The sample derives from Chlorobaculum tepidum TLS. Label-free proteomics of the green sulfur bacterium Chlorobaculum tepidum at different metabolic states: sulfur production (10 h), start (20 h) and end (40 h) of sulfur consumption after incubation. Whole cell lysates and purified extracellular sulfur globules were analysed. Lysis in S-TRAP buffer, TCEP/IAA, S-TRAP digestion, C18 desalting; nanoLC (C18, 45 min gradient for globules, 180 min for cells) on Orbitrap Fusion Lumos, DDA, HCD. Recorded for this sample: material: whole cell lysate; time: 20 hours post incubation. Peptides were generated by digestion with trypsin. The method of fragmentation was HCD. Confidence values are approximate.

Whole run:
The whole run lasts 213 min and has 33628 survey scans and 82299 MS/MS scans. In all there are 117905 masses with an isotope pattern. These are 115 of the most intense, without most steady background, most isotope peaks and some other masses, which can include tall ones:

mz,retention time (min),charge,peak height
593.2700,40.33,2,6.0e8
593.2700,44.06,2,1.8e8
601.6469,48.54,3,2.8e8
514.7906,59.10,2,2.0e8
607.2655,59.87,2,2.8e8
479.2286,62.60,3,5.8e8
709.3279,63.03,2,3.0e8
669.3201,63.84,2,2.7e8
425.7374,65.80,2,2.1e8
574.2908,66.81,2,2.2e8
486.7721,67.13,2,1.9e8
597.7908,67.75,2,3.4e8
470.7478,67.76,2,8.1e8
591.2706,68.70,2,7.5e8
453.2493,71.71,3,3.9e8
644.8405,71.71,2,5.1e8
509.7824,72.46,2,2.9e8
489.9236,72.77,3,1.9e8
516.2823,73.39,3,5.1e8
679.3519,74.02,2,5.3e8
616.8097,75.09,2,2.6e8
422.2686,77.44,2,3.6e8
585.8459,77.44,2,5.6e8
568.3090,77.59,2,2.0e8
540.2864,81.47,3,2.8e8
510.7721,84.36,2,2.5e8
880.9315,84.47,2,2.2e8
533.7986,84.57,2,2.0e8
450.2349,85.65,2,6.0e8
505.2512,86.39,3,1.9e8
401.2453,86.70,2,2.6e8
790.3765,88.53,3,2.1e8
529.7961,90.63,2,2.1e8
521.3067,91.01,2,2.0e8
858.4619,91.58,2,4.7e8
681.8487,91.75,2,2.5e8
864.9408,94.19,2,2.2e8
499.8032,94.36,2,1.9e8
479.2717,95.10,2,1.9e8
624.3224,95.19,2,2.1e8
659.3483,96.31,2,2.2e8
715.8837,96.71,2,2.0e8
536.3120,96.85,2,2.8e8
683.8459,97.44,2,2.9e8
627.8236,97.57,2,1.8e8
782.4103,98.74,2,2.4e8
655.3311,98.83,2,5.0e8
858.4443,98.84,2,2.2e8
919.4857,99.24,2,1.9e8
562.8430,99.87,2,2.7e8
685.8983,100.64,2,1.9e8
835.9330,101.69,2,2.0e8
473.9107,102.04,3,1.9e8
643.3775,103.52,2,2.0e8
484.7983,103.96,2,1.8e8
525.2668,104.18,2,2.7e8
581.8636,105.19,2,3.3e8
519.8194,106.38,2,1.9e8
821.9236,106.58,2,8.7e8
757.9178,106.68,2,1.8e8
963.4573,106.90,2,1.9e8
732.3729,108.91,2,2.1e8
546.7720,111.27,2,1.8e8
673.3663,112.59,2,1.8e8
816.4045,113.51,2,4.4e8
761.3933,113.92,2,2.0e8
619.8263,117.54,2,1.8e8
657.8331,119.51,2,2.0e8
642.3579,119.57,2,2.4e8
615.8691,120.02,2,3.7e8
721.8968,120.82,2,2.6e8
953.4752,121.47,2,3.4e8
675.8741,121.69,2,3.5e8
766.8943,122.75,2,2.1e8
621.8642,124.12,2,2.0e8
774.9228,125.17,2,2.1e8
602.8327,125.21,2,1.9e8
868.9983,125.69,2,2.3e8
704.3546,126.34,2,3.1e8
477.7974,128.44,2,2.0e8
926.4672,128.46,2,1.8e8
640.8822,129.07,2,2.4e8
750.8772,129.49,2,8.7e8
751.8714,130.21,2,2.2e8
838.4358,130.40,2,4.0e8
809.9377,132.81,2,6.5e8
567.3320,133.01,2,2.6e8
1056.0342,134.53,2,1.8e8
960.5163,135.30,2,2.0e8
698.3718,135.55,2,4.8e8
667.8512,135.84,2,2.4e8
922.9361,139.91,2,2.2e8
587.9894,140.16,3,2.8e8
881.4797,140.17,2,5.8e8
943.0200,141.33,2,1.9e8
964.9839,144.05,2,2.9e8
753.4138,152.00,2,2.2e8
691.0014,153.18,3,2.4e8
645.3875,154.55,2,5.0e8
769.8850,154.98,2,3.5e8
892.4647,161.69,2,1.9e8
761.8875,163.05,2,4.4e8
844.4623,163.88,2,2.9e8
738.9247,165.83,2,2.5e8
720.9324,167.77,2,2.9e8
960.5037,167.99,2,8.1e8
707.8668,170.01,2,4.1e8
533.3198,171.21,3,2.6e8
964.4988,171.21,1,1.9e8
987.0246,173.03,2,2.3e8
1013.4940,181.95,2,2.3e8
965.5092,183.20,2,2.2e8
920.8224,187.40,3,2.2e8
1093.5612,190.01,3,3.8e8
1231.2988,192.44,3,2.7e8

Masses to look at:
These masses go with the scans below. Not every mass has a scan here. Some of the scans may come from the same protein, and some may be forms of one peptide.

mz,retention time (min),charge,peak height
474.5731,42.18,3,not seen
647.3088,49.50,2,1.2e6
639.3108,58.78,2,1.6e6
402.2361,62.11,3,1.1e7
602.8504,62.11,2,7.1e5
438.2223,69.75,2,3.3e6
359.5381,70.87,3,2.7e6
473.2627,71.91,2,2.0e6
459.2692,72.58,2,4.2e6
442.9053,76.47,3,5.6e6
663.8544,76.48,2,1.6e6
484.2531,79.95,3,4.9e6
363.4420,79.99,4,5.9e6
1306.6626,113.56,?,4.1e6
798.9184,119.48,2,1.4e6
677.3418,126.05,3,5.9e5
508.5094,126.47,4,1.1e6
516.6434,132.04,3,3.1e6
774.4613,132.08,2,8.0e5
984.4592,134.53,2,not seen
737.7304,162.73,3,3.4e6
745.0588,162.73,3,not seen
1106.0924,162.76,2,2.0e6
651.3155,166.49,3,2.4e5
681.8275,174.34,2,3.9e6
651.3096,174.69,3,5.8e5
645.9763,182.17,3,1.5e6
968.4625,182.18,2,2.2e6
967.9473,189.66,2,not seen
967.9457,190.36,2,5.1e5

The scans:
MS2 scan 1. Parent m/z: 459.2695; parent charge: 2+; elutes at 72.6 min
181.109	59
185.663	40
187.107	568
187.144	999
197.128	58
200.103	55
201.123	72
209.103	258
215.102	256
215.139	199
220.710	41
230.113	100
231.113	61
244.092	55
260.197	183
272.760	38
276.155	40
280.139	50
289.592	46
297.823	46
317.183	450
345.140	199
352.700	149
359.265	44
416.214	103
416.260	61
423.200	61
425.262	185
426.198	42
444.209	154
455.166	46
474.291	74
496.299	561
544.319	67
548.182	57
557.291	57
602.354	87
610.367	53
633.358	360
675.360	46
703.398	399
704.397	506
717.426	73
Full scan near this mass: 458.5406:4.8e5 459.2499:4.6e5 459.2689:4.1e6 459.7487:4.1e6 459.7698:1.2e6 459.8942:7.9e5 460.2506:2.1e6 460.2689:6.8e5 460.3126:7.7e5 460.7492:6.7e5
Possible identities:
#1 TLTQDVIK 0.99
Source protein: DsrK protein (dsrK, Q8KAC0)
Identified fragments:
mz,ion
187.144,a2
197.128,b2-H2O
215.139,b2
260.197,y2
345.140,int TQD
359.265,y3
444.209,int TQDV
474.291,y4
602.354,y5
703.398,y6

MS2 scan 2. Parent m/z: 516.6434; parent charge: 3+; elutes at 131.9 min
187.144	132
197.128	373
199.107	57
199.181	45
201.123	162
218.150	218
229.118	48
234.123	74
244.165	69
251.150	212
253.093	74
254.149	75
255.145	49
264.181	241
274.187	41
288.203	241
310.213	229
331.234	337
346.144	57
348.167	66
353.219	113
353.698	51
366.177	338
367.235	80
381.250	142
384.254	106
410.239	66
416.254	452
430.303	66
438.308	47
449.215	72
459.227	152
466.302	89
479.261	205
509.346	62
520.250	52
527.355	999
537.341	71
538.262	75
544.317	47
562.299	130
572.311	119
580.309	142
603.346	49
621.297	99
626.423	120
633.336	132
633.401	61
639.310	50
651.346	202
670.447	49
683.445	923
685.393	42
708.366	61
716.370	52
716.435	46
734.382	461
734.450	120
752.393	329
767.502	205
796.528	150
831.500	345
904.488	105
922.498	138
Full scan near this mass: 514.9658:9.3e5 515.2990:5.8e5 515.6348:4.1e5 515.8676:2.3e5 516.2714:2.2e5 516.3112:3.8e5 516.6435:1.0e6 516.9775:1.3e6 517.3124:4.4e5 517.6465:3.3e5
Possible identities:
#1 LHDITATIGVPVIAK 0.99
Source protein: Isopentenyl-diphosphate delta-isomerase (fni, Q8KFR5)
Identified fragments:
mz,ion
197.128,int VP
201.123,y2-NH3
218.150,y2
229.118,int DI
251.150,b2
253.093,int HD
254.149,int GVP
264.181,y5 2+
310.213,int PVI
331.234,y3
348.167,b3-H2O
353.219,int GVPV
366.177,b3
367.235,int IGVP
381.250,int PVIA
430.303,y4
479.261,b4
527.355,y5
562.299,b5-H2O
580.309,b5
626.423,y6
633.336,b6-H2O
651.346,b6
683.445,y7
734.382,b7-H2O
752.393,b7
796.528,y8
904.488,b9-H2O
922.498,b9

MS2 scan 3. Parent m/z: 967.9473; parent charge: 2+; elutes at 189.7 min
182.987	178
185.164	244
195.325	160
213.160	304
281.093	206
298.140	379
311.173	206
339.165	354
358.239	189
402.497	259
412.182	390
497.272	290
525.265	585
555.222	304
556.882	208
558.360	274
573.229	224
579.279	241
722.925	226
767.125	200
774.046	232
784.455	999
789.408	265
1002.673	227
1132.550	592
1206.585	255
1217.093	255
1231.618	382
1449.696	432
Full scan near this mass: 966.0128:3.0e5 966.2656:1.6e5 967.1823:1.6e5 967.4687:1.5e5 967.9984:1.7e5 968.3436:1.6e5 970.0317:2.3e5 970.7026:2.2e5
Possible identities:
#1 (-17.03)-QNIM(+15.99)SMVDDIEDLTGVR 0.90
Source protein: DsrK protein (dsrK, Q8KAC0)
Identified fragments:
mz,ion
311.173,a3
339.165,b3
555.222,b5-H2O
573.229,b5
789.408,y7
1132.550,y10
1231.618,y11
1449.696,y13

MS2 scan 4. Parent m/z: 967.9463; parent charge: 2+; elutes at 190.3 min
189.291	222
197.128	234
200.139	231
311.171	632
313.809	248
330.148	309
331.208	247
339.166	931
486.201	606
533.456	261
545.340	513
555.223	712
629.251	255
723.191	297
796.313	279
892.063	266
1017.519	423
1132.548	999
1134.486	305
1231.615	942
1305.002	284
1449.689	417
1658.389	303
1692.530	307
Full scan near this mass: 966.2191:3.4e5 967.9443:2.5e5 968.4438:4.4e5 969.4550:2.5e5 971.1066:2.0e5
Same precursor as scan 3. The peaks in common include that scan's b3, y10, y11 and y13.
Possible identities:
#1 (-17.03)-QNIM(+15.99)SMVDDIEDLTGVR 0.90
Source protein: DsrK protein (dsrK, Q8KAC0)
Identified fragments:
mz,ion
311.171,a3
331.208,y3
339.166,b3
486.201,b4
545.340,y5
555.223,b5-H2O
1017.519,y9
1132.548,y10
1231.615,y11
1449.689,y13

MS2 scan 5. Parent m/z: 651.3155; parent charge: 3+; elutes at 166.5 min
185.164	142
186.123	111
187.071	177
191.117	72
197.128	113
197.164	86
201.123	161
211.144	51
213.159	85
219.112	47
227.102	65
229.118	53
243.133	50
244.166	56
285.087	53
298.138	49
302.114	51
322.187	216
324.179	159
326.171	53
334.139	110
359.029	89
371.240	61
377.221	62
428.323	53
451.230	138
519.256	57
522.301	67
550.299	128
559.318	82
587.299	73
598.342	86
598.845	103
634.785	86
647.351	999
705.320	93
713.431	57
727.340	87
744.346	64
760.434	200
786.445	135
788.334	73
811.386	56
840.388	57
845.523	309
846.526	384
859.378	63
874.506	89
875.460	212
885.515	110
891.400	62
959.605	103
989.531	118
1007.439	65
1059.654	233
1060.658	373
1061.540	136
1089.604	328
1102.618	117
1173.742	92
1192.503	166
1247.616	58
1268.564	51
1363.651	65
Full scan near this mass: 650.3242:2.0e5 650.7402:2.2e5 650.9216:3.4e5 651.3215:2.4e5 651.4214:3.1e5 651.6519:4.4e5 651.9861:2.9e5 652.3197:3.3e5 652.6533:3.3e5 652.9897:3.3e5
Possible identities:
#1 GEFAGKDWWDLPVEFR 0.99
Source protein: DsrK protein (dsrK, Q8KAC0)
Identified fragments:
mz,ion
187.071,b2
322.187,y2
324.179,y5 2+
326.171,int DLP
334.139,b3
451.230,y3
550.299,y4
647.351,y5
705.320,b7
760.434,y6
875.460,y7
891.400,b8
1061.540,y8
1192.503,b10
1247.616,y9

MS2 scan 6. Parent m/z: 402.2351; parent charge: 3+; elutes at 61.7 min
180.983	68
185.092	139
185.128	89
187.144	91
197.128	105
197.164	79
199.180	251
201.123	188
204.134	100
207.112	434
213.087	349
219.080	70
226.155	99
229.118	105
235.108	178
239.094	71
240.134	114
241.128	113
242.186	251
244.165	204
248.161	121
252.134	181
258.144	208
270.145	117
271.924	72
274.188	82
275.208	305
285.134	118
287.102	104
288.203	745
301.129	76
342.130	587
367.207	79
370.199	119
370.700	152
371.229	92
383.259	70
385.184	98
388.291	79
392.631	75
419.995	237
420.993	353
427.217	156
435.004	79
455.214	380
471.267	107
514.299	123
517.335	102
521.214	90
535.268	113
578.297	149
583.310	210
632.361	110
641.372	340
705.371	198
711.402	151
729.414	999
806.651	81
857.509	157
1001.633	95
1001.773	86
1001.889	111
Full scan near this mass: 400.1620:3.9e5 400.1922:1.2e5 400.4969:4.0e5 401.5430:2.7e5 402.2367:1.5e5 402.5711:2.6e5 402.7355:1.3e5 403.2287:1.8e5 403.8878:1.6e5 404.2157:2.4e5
Possible identities:
#1 YALKPDELKK 0.99
Source protein: DsrK protein (dsrK, Q8KAC0)
Identified fragments:
mz,ion
207.112,a2
235.108,b2
275.208,y2
342.130,int PDE
371.229,int ELK
388.291,y3
455.214,int PDEL
517.335,y4
583.310,int PDELK
632.361,y5
711.402,y6-H2O
729.414,y6
857.509,y7

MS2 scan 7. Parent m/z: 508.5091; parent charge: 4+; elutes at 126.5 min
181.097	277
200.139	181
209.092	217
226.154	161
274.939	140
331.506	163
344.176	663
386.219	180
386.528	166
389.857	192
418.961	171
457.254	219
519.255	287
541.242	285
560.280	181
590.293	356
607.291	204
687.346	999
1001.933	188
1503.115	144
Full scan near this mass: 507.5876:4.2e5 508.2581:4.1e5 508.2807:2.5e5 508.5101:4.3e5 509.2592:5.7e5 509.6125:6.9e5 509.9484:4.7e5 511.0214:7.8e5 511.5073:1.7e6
Possible identities:
#1 KWAATDKDWQLPAGWEK isolated at M+1 0.90
Source protein: DsrK protein (dsrK, Q8KAC0)
Identified fragments:
mz,ion
344.176,y6 2+
386.219,b3
457.254,b4
519.255,y4
541.242,int PAGWE
590.293,y5
607.291,b10-NH3 2+
687.346,y6

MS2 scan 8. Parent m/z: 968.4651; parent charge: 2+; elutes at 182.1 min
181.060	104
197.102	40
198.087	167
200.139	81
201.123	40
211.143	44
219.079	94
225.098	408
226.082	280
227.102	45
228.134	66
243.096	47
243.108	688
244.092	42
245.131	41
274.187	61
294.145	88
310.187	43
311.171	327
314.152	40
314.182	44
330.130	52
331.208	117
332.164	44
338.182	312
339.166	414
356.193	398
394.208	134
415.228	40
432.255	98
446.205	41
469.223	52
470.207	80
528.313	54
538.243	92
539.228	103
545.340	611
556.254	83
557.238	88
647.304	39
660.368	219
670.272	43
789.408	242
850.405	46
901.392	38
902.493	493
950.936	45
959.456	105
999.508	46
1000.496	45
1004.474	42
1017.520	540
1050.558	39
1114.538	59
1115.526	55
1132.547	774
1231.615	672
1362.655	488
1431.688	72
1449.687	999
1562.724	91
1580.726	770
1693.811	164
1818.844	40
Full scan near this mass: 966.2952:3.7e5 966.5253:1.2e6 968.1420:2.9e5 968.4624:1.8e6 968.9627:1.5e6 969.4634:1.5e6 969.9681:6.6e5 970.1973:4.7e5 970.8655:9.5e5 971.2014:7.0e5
Against scan 3, the neutral mass is about 1.04 Da heavier. The peaks in common include that scan's y7, y10, y11 and y13.
Possible identities:
#1 QNIMSMVDDIEDLTGVR 0.99
Source protein: DsrK protein (dsrK, Q8KAC0)
Identified fragments:
mz,ion
200.139,int NI-CO
219.079,int MS
225.098,b2-H2O
226.082,b2-NH3
228.134,int NI
243.108,b2
245.131,int IM
274.187,y2
314.152,int IMS-H2O
314.182,y3-NH3
330.130,int VDD
331.208,y3
332.164,int IMS
338.182,b3-H2O
339.166,b3-NH3
356.193,b3
415.228,y4-NH3
432.255,y4
446.205,int NIMS
469.223,b4-H2O
470.207,b4-NH3
528.313,y5-NH3
545.340,y5
556.254,b5-H2O
557.238,b5-NH3
660.368,y6
789.408,y7
901.392,b8-H2O
902.493,y8
959.456,p-H2O 2+
999.508,y9-H2O
1000.496,y9-NH3
1017.520,y9
1114.538,y10-H2O
1115.526,y10-NH3
1132.547,y10
1231.615,y11
1362.655,y12
1431.688,y13-H2O
1449.687,y13
1562.724,y14-H2O
1580.726,y14
1693.811,y15

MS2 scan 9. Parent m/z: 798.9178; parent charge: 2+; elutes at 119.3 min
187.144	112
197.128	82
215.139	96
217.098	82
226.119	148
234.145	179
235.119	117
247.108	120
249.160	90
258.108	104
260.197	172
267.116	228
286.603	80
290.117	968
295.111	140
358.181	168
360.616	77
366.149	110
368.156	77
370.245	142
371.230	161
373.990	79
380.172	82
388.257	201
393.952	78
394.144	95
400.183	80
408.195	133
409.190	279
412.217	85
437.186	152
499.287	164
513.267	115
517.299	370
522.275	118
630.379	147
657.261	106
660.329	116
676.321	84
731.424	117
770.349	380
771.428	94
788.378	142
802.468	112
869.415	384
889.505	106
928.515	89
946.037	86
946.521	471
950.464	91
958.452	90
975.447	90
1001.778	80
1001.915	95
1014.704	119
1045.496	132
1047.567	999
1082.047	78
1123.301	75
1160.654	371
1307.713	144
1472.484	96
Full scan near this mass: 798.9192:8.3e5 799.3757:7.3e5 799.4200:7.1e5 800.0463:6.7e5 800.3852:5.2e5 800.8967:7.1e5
Possible identities:
#1 AAM(+15.99)FLTGSATIEQLK 0.99
Source protein: Isopentenyl-diphosphate delta-isomerase (fni, Q8KFR5)
Identified fragments:
mz,ion
187.144,int LT-CO
197.128,int LT-H2O
215.139,int LT
226.119,b3-CH4SO
258.108,int EQ
260.197,y2
267.116,int M(+15.99)F-CO
290.117,b3
295.111,int M(+15.99)F
366.149,int AM(+15.99)F
370.245,y3-H2O
371.230,y3-NH3
388.257,y3
408.195,int M(+15.99)FL
409.190,a4
437.186,b4
499.287,y4-H2O
517.299,y4
630.379,y5
731.424,y6
802.468,y7
889.505,y8
928.515,y9-H2O
946.521,y9
1047.567,y10
1160.654,y11
1307.713,y12

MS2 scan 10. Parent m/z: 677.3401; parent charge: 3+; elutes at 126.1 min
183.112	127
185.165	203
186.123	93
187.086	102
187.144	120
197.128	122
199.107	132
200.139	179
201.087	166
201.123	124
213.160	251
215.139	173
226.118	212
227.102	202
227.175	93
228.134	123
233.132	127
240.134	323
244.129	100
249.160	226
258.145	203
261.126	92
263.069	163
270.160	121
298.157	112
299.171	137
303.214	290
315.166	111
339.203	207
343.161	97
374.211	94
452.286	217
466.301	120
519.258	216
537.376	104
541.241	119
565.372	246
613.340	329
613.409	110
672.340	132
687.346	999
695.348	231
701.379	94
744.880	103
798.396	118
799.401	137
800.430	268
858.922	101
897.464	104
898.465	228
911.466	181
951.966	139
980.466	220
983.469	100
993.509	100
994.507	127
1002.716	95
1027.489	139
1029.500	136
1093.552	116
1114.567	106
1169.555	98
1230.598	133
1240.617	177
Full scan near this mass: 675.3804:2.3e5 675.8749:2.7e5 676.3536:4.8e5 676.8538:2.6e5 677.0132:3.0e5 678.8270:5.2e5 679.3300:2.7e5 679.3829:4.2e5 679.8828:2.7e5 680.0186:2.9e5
Possible identities:
#1 KWAATDKDWQLPAGWEK 0.90
Source protein: DsrK protein (dsrK, Q8KAC0)
Identified fragments:
mz,ion
226.118,int PAG
244.129,int AAT
258.145,y2-H2O
298.157,b2-NH3
339.203,int QLP
519.258,y4
541.241,int PAGWE
672.340,b11 2+
687.346,y6
800.430,y7
911.466,y8-NH3
1114.567,y9
1230.598,b10

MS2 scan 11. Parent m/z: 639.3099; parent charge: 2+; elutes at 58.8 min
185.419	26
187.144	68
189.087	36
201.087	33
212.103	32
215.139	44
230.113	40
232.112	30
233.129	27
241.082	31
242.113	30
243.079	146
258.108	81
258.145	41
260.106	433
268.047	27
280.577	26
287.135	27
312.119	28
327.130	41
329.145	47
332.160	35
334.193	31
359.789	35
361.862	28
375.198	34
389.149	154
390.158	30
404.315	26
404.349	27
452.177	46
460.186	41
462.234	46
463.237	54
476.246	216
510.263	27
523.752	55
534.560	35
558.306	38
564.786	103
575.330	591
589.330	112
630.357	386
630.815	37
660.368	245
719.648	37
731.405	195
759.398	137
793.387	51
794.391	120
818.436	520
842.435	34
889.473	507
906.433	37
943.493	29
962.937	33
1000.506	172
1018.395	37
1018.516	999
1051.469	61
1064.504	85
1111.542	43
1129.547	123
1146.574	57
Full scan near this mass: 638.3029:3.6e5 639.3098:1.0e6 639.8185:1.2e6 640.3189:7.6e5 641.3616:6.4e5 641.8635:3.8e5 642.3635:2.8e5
Possible identities:
#1 MQEASAAITAER 0.99
Source protein: Isopentenyl-diphosphate delta-isomerase (fni, Q8KFR5)
Identified fragments:
mz,ion
201.087,int EA
212.103,int ASA-H2O
230.113,int ASA
232.112,a2
243.079,b2-NH3
258.108,int QE
260.106,b2
287.135,y2-NH3
329.145,int QEA
375.198,y3
389.149,b3
460.186,b4
476.246,y4
564.786,y11-H2O 2+
589.330,y5
660.368,y6
731.405,y7
818.436,y8
889.473,y9
1000.506,y10-H2O
1018.516,y10
1129.547,y11-NH3
1146.574,y11
Probable co-eluting peptide: LTGTM(+15.99)EPASLSR (2+), giving b2 215.139, y6 630.357, y7 759.398, y8 906.433, y10 1064.504

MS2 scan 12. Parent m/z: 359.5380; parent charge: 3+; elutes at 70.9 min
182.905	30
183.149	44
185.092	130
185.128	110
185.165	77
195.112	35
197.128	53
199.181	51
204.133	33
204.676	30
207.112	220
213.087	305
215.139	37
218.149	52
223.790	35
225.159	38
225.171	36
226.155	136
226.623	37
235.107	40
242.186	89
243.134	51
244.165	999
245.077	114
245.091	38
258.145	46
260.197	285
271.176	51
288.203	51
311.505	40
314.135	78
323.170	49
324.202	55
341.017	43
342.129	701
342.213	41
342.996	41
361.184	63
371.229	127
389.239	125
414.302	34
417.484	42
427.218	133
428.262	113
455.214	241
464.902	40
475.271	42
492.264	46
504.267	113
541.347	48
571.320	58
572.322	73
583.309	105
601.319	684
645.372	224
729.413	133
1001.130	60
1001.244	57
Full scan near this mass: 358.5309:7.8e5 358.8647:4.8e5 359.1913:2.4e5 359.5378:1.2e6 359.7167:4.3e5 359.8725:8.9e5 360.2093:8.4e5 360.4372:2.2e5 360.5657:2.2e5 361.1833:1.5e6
Compared with scan 6, this peptide measures about 128.09 Da lighter. Recurring here: that scan's b2. Shifted by that mass: scan 6's y3 to 260.197 (y2 here), y4 to 389.239 (y3 here), y5 to 504.267 (y4 here), y6 to 601.319 (y5 here), y7 to 729.413 (y6 here).
Possible identities:
#1 YALKPDELK 0.99
Source protein: DsrK protein (dsrK, Q8KAC0)
Identified fragments:
mz,ion
207.112,a2
235.107,b2
242.186,y2-H2O
260.197,y2
342.129,int PDE
371.229,y3-H2O
389.239,y3
455.214,int PDEL
504.267,y4
583.309,y5-H2O
601.319,y5
729.413,y6

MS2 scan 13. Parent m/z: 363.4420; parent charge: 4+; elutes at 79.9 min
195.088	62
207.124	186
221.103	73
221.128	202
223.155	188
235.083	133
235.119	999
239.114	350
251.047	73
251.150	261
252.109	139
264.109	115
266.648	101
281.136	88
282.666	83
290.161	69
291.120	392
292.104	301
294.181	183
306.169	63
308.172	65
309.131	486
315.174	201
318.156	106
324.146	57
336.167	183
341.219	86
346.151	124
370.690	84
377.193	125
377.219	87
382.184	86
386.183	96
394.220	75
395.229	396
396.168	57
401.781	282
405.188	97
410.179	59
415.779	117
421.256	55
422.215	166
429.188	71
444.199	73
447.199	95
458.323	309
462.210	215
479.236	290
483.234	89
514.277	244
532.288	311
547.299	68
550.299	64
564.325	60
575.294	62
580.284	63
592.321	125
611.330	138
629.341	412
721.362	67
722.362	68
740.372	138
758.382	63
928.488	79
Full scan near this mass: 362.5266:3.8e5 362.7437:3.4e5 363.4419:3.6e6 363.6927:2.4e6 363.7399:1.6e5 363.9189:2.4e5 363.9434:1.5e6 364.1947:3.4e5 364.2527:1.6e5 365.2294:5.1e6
Possible identities:
#1 TGNHLGIEPHTFK 0.99
Source protein: DsrK protein (dsrK, Q8KAC0)
Identified fragments:
mz,ion
266.648,y4 2+
294.181,y2
306.169,y5-H2O 2+
308.172,int HLG
309.131,int GNH
315.174,y5 2+
318.156,int PHT-H2O
336.167,int PHT
370.690,y6-H2O 2+
377.219,y3-H2O
382.184,a4
386.183,int HTF
395.229,y3
410.179,b4
421.256,int HLGI
422.215,int GNHL
483.234,int PHTF
514.277,y4-H2O
532.288,y4
580.284,b6
611.330,y5-H2O
629.341,y5
740.372,y6-H2O
758.382,y6
928.488,y8

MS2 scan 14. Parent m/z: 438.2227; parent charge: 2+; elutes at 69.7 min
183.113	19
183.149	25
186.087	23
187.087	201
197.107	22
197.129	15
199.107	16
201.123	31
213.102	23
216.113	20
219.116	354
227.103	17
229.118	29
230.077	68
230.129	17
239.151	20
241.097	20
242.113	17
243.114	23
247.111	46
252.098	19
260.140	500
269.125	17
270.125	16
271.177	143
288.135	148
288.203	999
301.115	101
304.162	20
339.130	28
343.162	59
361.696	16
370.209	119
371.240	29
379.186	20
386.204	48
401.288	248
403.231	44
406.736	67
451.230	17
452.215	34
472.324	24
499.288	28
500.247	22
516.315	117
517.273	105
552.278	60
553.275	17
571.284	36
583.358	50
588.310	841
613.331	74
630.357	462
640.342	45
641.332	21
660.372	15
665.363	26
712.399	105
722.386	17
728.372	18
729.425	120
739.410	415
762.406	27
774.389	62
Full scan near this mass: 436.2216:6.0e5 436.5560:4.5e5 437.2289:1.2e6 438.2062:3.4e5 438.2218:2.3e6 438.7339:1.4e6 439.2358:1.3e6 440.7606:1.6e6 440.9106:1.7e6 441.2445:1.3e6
Possible identities:
#1 TWANDLR 0.99
Source protein: Isopentenyl-diphosphate delta-isomerase (fni, Q8KFR5)
Identified fragments:
mz,ion
186.087,int AN
201.123,int DL-CO
229.118,int DL
230.077,int ND
260.140,a2
270.125,b2-H2O
271.177,y2-NH3
288.135,b2
288.203,y2
301.115,int AND
343.162,int NDL
379.186,y6-NH3 2+
386.204,y3-NH3
403.231,y3
500.247,y4-NH3
517.273,y4
571.284,y5-NH3
588.310,y5
774.389,y6

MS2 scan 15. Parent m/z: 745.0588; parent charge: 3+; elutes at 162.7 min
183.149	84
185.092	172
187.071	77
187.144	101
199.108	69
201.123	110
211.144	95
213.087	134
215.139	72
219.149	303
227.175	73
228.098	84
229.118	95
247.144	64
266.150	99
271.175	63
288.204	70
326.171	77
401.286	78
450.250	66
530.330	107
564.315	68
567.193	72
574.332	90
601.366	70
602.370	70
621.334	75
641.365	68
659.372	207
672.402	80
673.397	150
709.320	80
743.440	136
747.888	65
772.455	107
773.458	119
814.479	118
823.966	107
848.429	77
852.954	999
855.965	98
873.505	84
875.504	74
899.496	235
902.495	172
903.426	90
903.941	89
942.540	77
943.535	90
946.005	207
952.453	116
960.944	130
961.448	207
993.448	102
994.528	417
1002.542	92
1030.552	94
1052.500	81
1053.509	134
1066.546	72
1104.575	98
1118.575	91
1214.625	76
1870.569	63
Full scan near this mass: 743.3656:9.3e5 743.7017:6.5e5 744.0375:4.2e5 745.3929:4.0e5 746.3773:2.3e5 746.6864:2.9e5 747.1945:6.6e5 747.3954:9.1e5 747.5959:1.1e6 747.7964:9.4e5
Possible identities: no peptide assigned

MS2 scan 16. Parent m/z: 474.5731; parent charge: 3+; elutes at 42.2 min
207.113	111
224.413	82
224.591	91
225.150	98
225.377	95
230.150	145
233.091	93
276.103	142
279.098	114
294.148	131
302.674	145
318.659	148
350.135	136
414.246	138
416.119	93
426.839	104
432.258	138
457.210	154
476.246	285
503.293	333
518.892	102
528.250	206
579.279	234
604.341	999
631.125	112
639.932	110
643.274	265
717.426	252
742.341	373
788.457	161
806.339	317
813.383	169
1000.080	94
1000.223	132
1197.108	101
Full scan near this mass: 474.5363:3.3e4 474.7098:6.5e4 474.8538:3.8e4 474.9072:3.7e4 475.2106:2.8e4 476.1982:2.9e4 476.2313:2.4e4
Possible identities:
#1 M(+15.99)QEASAAITAERK 0.99
Source protein: Isopentenyl-diphosphate delta-isomerase (fni, Q8KFR5)
Identified fragments:
mz,ion
276.103,b2
302.674,y5 2+
414.246,y3-H2O
432.258,y3
503.293,y4
604.341,y5
717.426,y6
788.457,y7
Probable co-eluting peptide: AAYDAYM(+15.99)K (2+), giving y2 294.148, y3 457.210, y4 528.250, y5 643.274, y6 806.339

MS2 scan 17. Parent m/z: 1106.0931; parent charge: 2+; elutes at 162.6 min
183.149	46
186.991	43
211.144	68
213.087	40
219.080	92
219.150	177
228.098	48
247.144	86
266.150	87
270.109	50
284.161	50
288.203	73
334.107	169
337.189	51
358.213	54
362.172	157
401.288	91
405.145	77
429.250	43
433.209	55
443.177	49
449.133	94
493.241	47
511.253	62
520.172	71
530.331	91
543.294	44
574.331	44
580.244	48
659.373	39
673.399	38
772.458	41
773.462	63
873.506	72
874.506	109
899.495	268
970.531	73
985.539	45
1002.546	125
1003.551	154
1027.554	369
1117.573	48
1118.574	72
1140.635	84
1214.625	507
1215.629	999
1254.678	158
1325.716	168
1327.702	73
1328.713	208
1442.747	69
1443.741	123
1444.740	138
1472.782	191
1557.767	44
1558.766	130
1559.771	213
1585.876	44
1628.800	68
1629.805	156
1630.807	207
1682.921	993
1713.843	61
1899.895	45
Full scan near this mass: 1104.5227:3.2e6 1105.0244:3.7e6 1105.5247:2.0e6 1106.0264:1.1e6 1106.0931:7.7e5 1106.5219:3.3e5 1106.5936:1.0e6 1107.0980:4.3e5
Possible identities:
#1 SSAPSVPIFANIGAPEVAAGLSR 0.99
Source protein: Isopentenyl-diphosphate delta-isomerase (fni, Q8KFR5)
Identified fragments:
mz,ion
228.098,b3-H2O
266.150,int PSV-H2O
284.161,int PSV
358.213,int PIF
429.250,int PIFA
511.253,b6-H2O
543.294,int PIFAN
574.331,y6
673.399,y7
899.495,y9
970.531,y10
1027.554,y11
1140.635,y12
1254.678,y13
1325.716,y14
1472.782,y15
1585.876,y16
1682.921,y17
Probable co-eluting peptide: FVDAM(+15.99)ADDLPDETIEEIIR (2+), giving b2 247.144, y2 288.203, b3 362.172, y3 401.288, b4 433.209, y4 530.331, b5 580.244, y5 659.373, y6 772.458, y7 873.506, y8 1002.546, y9 1117.573, y10 1214.625, y11 1327.702, y13 1557.767, y14 1628.800

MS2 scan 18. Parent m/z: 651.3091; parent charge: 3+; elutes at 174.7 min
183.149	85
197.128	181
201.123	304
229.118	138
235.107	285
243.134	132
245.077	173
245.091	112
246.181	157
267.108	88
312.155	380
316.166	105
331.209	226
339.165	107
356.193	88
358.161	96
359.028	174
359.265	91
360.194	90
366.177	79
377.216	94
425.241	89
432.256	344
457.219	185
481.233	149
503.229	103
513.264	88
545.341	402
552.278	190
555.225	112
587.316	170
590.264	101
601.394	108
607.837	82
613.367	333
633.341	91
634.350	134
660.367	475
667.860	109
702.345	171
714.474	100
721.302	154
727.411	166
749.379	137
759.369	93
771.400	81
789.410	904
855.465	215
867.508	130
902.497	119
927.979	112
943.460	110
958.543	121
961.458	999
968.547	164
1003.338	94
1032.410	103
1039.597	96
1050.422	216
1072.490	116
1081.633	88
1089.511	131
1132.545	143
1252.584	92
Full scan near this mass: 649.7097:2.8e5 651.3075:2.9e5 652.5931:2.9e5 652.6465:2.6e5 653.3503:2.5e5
Against scan 8, this peptide measures about 15.99 Da heavier. The peaks in common include that scan's b3, y3, y4, y5, y6, y7, y8 and y10.
Possible identities:
#1 QNIM(+15.99)SMVDDIEDLTGVR 0.95
Source protein: DsrK protein (dsrK, Q8KAC0)
Identified fragments:
mz,ion
331.209,y3
339.165,b3-NH3
356.193,b3
358.161,int DIE
432.256,y4
503.229,b4
545.341,y5
590.264,b5
660.367,y6
721.302,b6
771.400,y7-H2O
789.410,y7
902.497,y8
1032.410,b9-H2O
1050.422,b9
1132.545,y10

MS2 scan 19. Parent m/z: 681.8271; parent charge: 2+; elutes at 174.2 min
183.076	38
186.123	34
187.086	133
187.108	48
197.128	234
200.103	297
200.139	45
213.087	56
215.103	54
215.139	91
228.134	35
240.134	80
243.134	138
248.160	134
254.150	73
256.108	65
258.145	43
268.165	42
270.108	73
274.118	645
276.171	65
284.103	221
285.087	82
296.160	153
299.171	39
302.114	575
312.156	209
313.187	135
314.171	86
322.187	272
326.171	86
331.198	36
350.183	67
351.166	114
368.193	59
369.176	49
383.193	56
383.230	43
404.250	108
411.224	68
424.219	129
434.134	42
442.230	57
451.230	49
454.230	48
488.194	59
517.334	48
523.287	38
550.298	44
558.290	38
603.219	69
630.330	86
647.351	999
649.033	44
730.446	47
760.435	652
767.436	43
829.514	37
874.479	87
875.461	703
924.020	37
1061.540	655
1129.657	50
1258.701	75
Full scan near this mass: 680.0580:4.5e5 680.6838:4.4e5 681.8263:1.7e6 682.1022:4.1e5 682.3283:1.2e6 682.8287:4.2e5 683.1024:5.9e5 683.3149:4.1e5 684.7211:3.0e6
Against scan 5, the neutral mass is about 589.29 Da lighter. The peaks in common include that scan's y2, y3, y4, y5, y6, y7 and y8. Shifted by that mass: scan 5's b8 to 302.114 (b2 here), b10 to 603.219 (b4 here).
Possible identities:
#1 DWWDLPVEFR 0.99
Source protein: DsrK protein (dsrK, Q8KAC0)
Identified fragments:
mz,ion
197.128,int PV
274.118,a2
284.103,b2-H2O
302.114,b2
322.187,y2
326.171,int DLP
451.230,y3
488.194,b3
550.298,y4
603.219,b4
630.330,y5-NH3
647.351,y5
760.435,y6
875.461,y7
1061.540,y8

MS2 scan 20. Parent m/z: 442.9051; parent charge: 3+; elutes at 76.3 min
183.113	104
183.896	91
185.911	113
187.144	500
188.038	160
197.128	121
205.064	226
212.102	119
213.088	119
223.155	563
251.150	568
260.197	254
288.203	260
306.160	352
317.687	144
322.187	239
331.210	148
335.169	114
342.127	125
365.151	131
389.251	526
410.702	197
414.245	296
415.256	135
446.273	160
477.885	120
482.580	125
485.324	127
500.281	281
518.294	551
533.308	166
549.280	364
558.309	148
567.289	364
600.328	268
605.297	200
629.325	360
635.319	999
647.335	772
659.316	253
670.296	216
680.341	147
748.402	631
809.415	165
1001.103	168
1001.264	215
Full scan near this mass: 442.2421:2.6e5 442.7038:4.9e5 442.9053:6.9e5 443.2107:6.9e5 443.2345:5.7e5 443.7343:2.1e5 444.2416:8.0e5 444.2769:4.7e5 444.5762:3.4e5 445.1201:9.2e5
Possible identities:
#1 ALHSGTLEETIR 0.99
Source protein: Isopentenyl-diphosphate delta-isomerase (fni, Q8KFR5)
Identified fragments:
mz,ion
288.203,y2
322.187,b3
389.251,y3
500.281,y4-H2O
518.294,y4
549.280,b6-H2O
567.289,b6
629.325,y5-H2O
647.335,y5
809.415,b8

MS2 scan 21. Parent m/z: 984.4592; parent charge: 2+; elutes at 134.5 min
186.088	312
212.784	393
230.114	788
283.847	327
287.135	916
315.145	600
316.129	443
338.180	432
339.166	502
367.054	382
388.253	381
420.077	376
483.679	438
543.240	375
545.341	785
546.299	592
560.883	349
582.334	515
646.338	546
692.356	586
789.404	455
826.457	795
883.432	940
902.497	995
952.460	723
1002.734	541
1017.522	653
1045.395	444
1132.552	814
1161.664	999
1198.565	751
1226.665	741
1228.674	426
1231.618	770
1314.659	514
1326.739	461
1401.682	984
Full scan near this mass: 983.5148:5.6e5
Against scan 18, the neutral mass is about 16.00 Da heavier. Recurring here: that scan's y5, y7, y8 and y10.
Possible identities:
#1 QNIM(+15.99)SM(+15.99)VDDIEDLTGVR 0.90
Source protein: DsrK protein (dsrK, Q8KAC0)
Identified fragments:
mz,ion
338.180,b3-H2O
339.166,b3-NH3
545.341,y5
789.404,y7
902.497,y8
952.460,p-CH4SO 2+
1017.522,y9
1132.552,y10
1231.618,y11
1314.659,y12-CH4SO
1401.682,y13-CH4SO

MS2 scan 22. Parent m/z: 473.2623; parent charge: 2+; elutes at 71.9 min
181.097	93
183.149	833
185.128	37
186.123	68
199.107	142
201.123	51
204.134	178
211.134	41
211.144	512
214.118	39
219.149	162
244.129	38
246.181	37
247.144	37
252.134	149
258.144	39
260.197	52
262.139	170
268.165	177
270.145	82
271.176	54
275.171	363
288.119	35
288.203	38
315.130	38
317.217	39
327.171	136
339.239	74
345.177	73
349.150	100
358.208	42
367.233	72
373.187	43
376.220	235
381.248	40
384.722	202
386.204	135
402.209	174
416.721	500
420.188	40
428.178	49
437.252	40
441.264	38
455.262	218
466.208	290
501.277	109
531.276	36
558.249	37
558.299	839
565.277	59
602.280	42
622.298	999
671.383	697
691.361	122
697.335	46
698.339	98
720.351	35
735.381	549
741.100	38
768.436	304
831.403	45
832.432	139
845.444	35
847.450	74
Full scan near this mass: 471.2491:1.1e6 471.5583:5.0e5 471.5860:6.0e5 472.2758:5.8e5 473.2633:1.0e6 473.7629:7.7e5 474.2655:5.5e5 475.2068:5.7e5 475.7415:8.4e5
Possible identities:
#1 IPLGVGSM(+15.99)R 0.99
Source protein: Isopentenyl-diphosphate delta-isomerase (fni, Q8KFR5)
Identified fragments:
mz,ion
183.149,a2
211.144,b2
214.118,int GVG
244.129,int VGS
268.165,int PLG
367.233,int PLGV
381.248,b4
384.722,y8-CH4SO 2+
402.209,y4-CH4SO
416.721,y8 2+
441.264,p-CH4SO 2+
466.208,y4
501.277,y5-CH4SO
558.299,y6-CH4SO
565.277,y5
622.298,y6
671.383,y7-CH4SO
735.381,y7
768.436,y8-CH4SO
832.432,y8

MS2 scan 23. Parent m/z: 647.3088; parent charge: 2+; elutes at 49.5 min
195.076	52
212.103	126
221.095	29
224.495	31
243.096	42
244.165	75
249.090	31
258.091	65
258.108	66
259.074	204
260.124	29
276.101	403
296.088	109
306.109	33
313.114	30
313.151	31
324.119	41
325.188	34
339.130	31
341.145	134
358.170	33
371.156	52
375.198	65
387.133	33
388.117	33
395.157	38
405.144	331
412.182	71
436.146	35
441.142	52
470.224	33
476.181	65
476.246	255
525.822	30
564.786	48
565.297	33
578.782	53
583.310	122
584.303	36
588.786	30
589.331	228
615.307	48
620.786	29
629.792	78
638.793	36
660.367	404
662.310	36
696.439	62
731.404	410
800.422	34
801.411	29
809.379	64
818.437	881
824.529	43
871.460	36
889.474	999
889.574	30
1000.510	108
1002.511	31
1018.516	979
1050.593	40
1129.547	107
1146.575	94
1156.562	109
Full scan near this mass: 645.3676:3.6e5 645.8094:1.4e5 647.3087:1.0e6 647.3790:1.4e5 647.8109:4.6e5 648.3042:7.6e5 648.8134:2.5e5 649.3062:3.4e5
Against scan 11, this peptide measures about 16.00 Da heavier. Shared peaks include that scan's y4, y5, y6, y7, y8, y9, y10 and y11. Moved by the same mass: that scan's b2 to 276.101, b3 to 405.144, b4 to 476.181.
Possible identities:
#1 M(+15.99)QEASAAITAER 0.99
Source protein: Isopentenyl-diphosphate delta-isomerase (fni, Q8KFR5)
Identified fragments:
mz,ion
212.103,b2-CH4SO
258.091,b2-H2O
258.108,int QE
259.074,b2-NH3
276.101,b2
341.145,b3-CH4SO
358.170,y3-NH3
375.198,y3
387.133,b3-H2O
388.117,b3-NH3
405.144,b3
412.182,b4-CH4SO
476.181,b4
476.246,y4
564.786,y11-H2O 2+
589.331,y5
615.307,p-CH4SO 2+
638.793,p-NH3 2+
660.367,y6
731.404,y7
800.422,y8-H2O
801.411,y8-NH3
818.437,y8
871.460,y9-H2O
889.474,y9
1000.510,y10-H2O
1018.516,y10
1129.547,y11-NH3
1146.575,y11

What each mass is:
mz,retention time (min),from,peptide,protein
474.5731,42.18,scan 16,M(+15.99)QEASAAITAERK,fni
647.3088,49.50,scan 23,M(+15.99)QEASAAITAER,fni
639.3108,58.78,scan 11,MQEASAAITAER,fni
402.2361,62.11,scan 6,YALKPDELKK,dsrK
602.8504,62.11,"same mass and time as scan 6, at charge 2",YALKPDELKK,dsrK
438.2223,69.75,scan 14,TWANDLR,fni
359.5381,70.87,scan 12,YALKPDELK,dsrK
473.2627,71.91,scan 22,IPLGVGSM(+15.99)R,fni
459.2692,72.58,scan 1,TLTQDVIK,dsrK
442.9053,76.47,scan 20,ALHSGTLEETIR,fni
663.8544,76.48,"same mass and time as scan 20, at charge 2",ALHSGTLEETIR,fni
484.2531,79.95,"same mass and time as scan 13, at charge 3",TGNHLGIEPHTFK,dsrK
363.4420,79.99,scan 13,TGNHLGIEPHTFK,dsrK
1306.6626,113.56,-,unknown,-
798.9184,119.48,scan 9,AAM(+15.99)FLTGSATIEQLK,fni
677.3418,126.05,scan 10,KWAATDKDWQLPAGWEK,dsrK
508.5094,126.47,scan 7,KWAATDKDWQLPAGWEK isolated at M+1,dsrK
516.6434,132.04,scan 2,LHDITATIGVPVIAK,fni
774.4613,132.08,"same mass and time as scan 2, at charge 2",LHDITATIGVPVIAK,fni
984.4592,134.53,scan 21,QNIM(+15.99)SM(+15.99)VDDIEDLTGVR,dsrK
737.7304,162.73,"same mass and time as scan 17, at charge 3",SSAPSVPIFANIGAPEVAAGLSR,fni
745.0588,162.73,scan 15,unknown,-
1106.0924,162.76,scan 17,SSAPSVPIFANIGAPEVAAGLSR,fni
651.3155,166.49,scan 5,GEFAGKDWWDLPVEFR,dsrK
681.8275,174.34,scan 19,DWWDLPVEFR,dsrK
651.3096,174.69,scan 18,QNIM(+15.99)SMVDDIEDLTGVR,dsrK
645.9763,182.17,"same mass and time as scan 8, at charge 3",QNIMSMVDDIEDLTGVR,dsrK
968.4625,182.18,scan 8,QNIMSMVDDIEDLTGVR,dsrK
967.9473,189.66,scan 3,(-17.03)-QNIM(+15.99)SMVDDIEDLTGVR,dsrK
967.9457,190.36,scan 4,(-17.03)-QNIM(+15.99)SMVDDIEDLTGVR,dsrK

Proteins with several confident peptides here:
- Scans 1, 3, 4, 5, 6, 7, 8, 10, 12, 13, 18, 19 and 21: 8 peptides of DsrK protein (dsrK, Q8KAC0). These scans cover residues 5-14, 26-41, 64-80, 156-163 and 219-248 of its 550 residues.
- Scans 2, 9, 11, 14, 16, 17, 20, 22 and 23: 8 peptides of Isopentenyl-diphosphate delta-isomerase (fni, Q8KFR5). These scans cover residues 1-13, 95-103, 120-142, 183-197 and 316-349 of its 357 residues.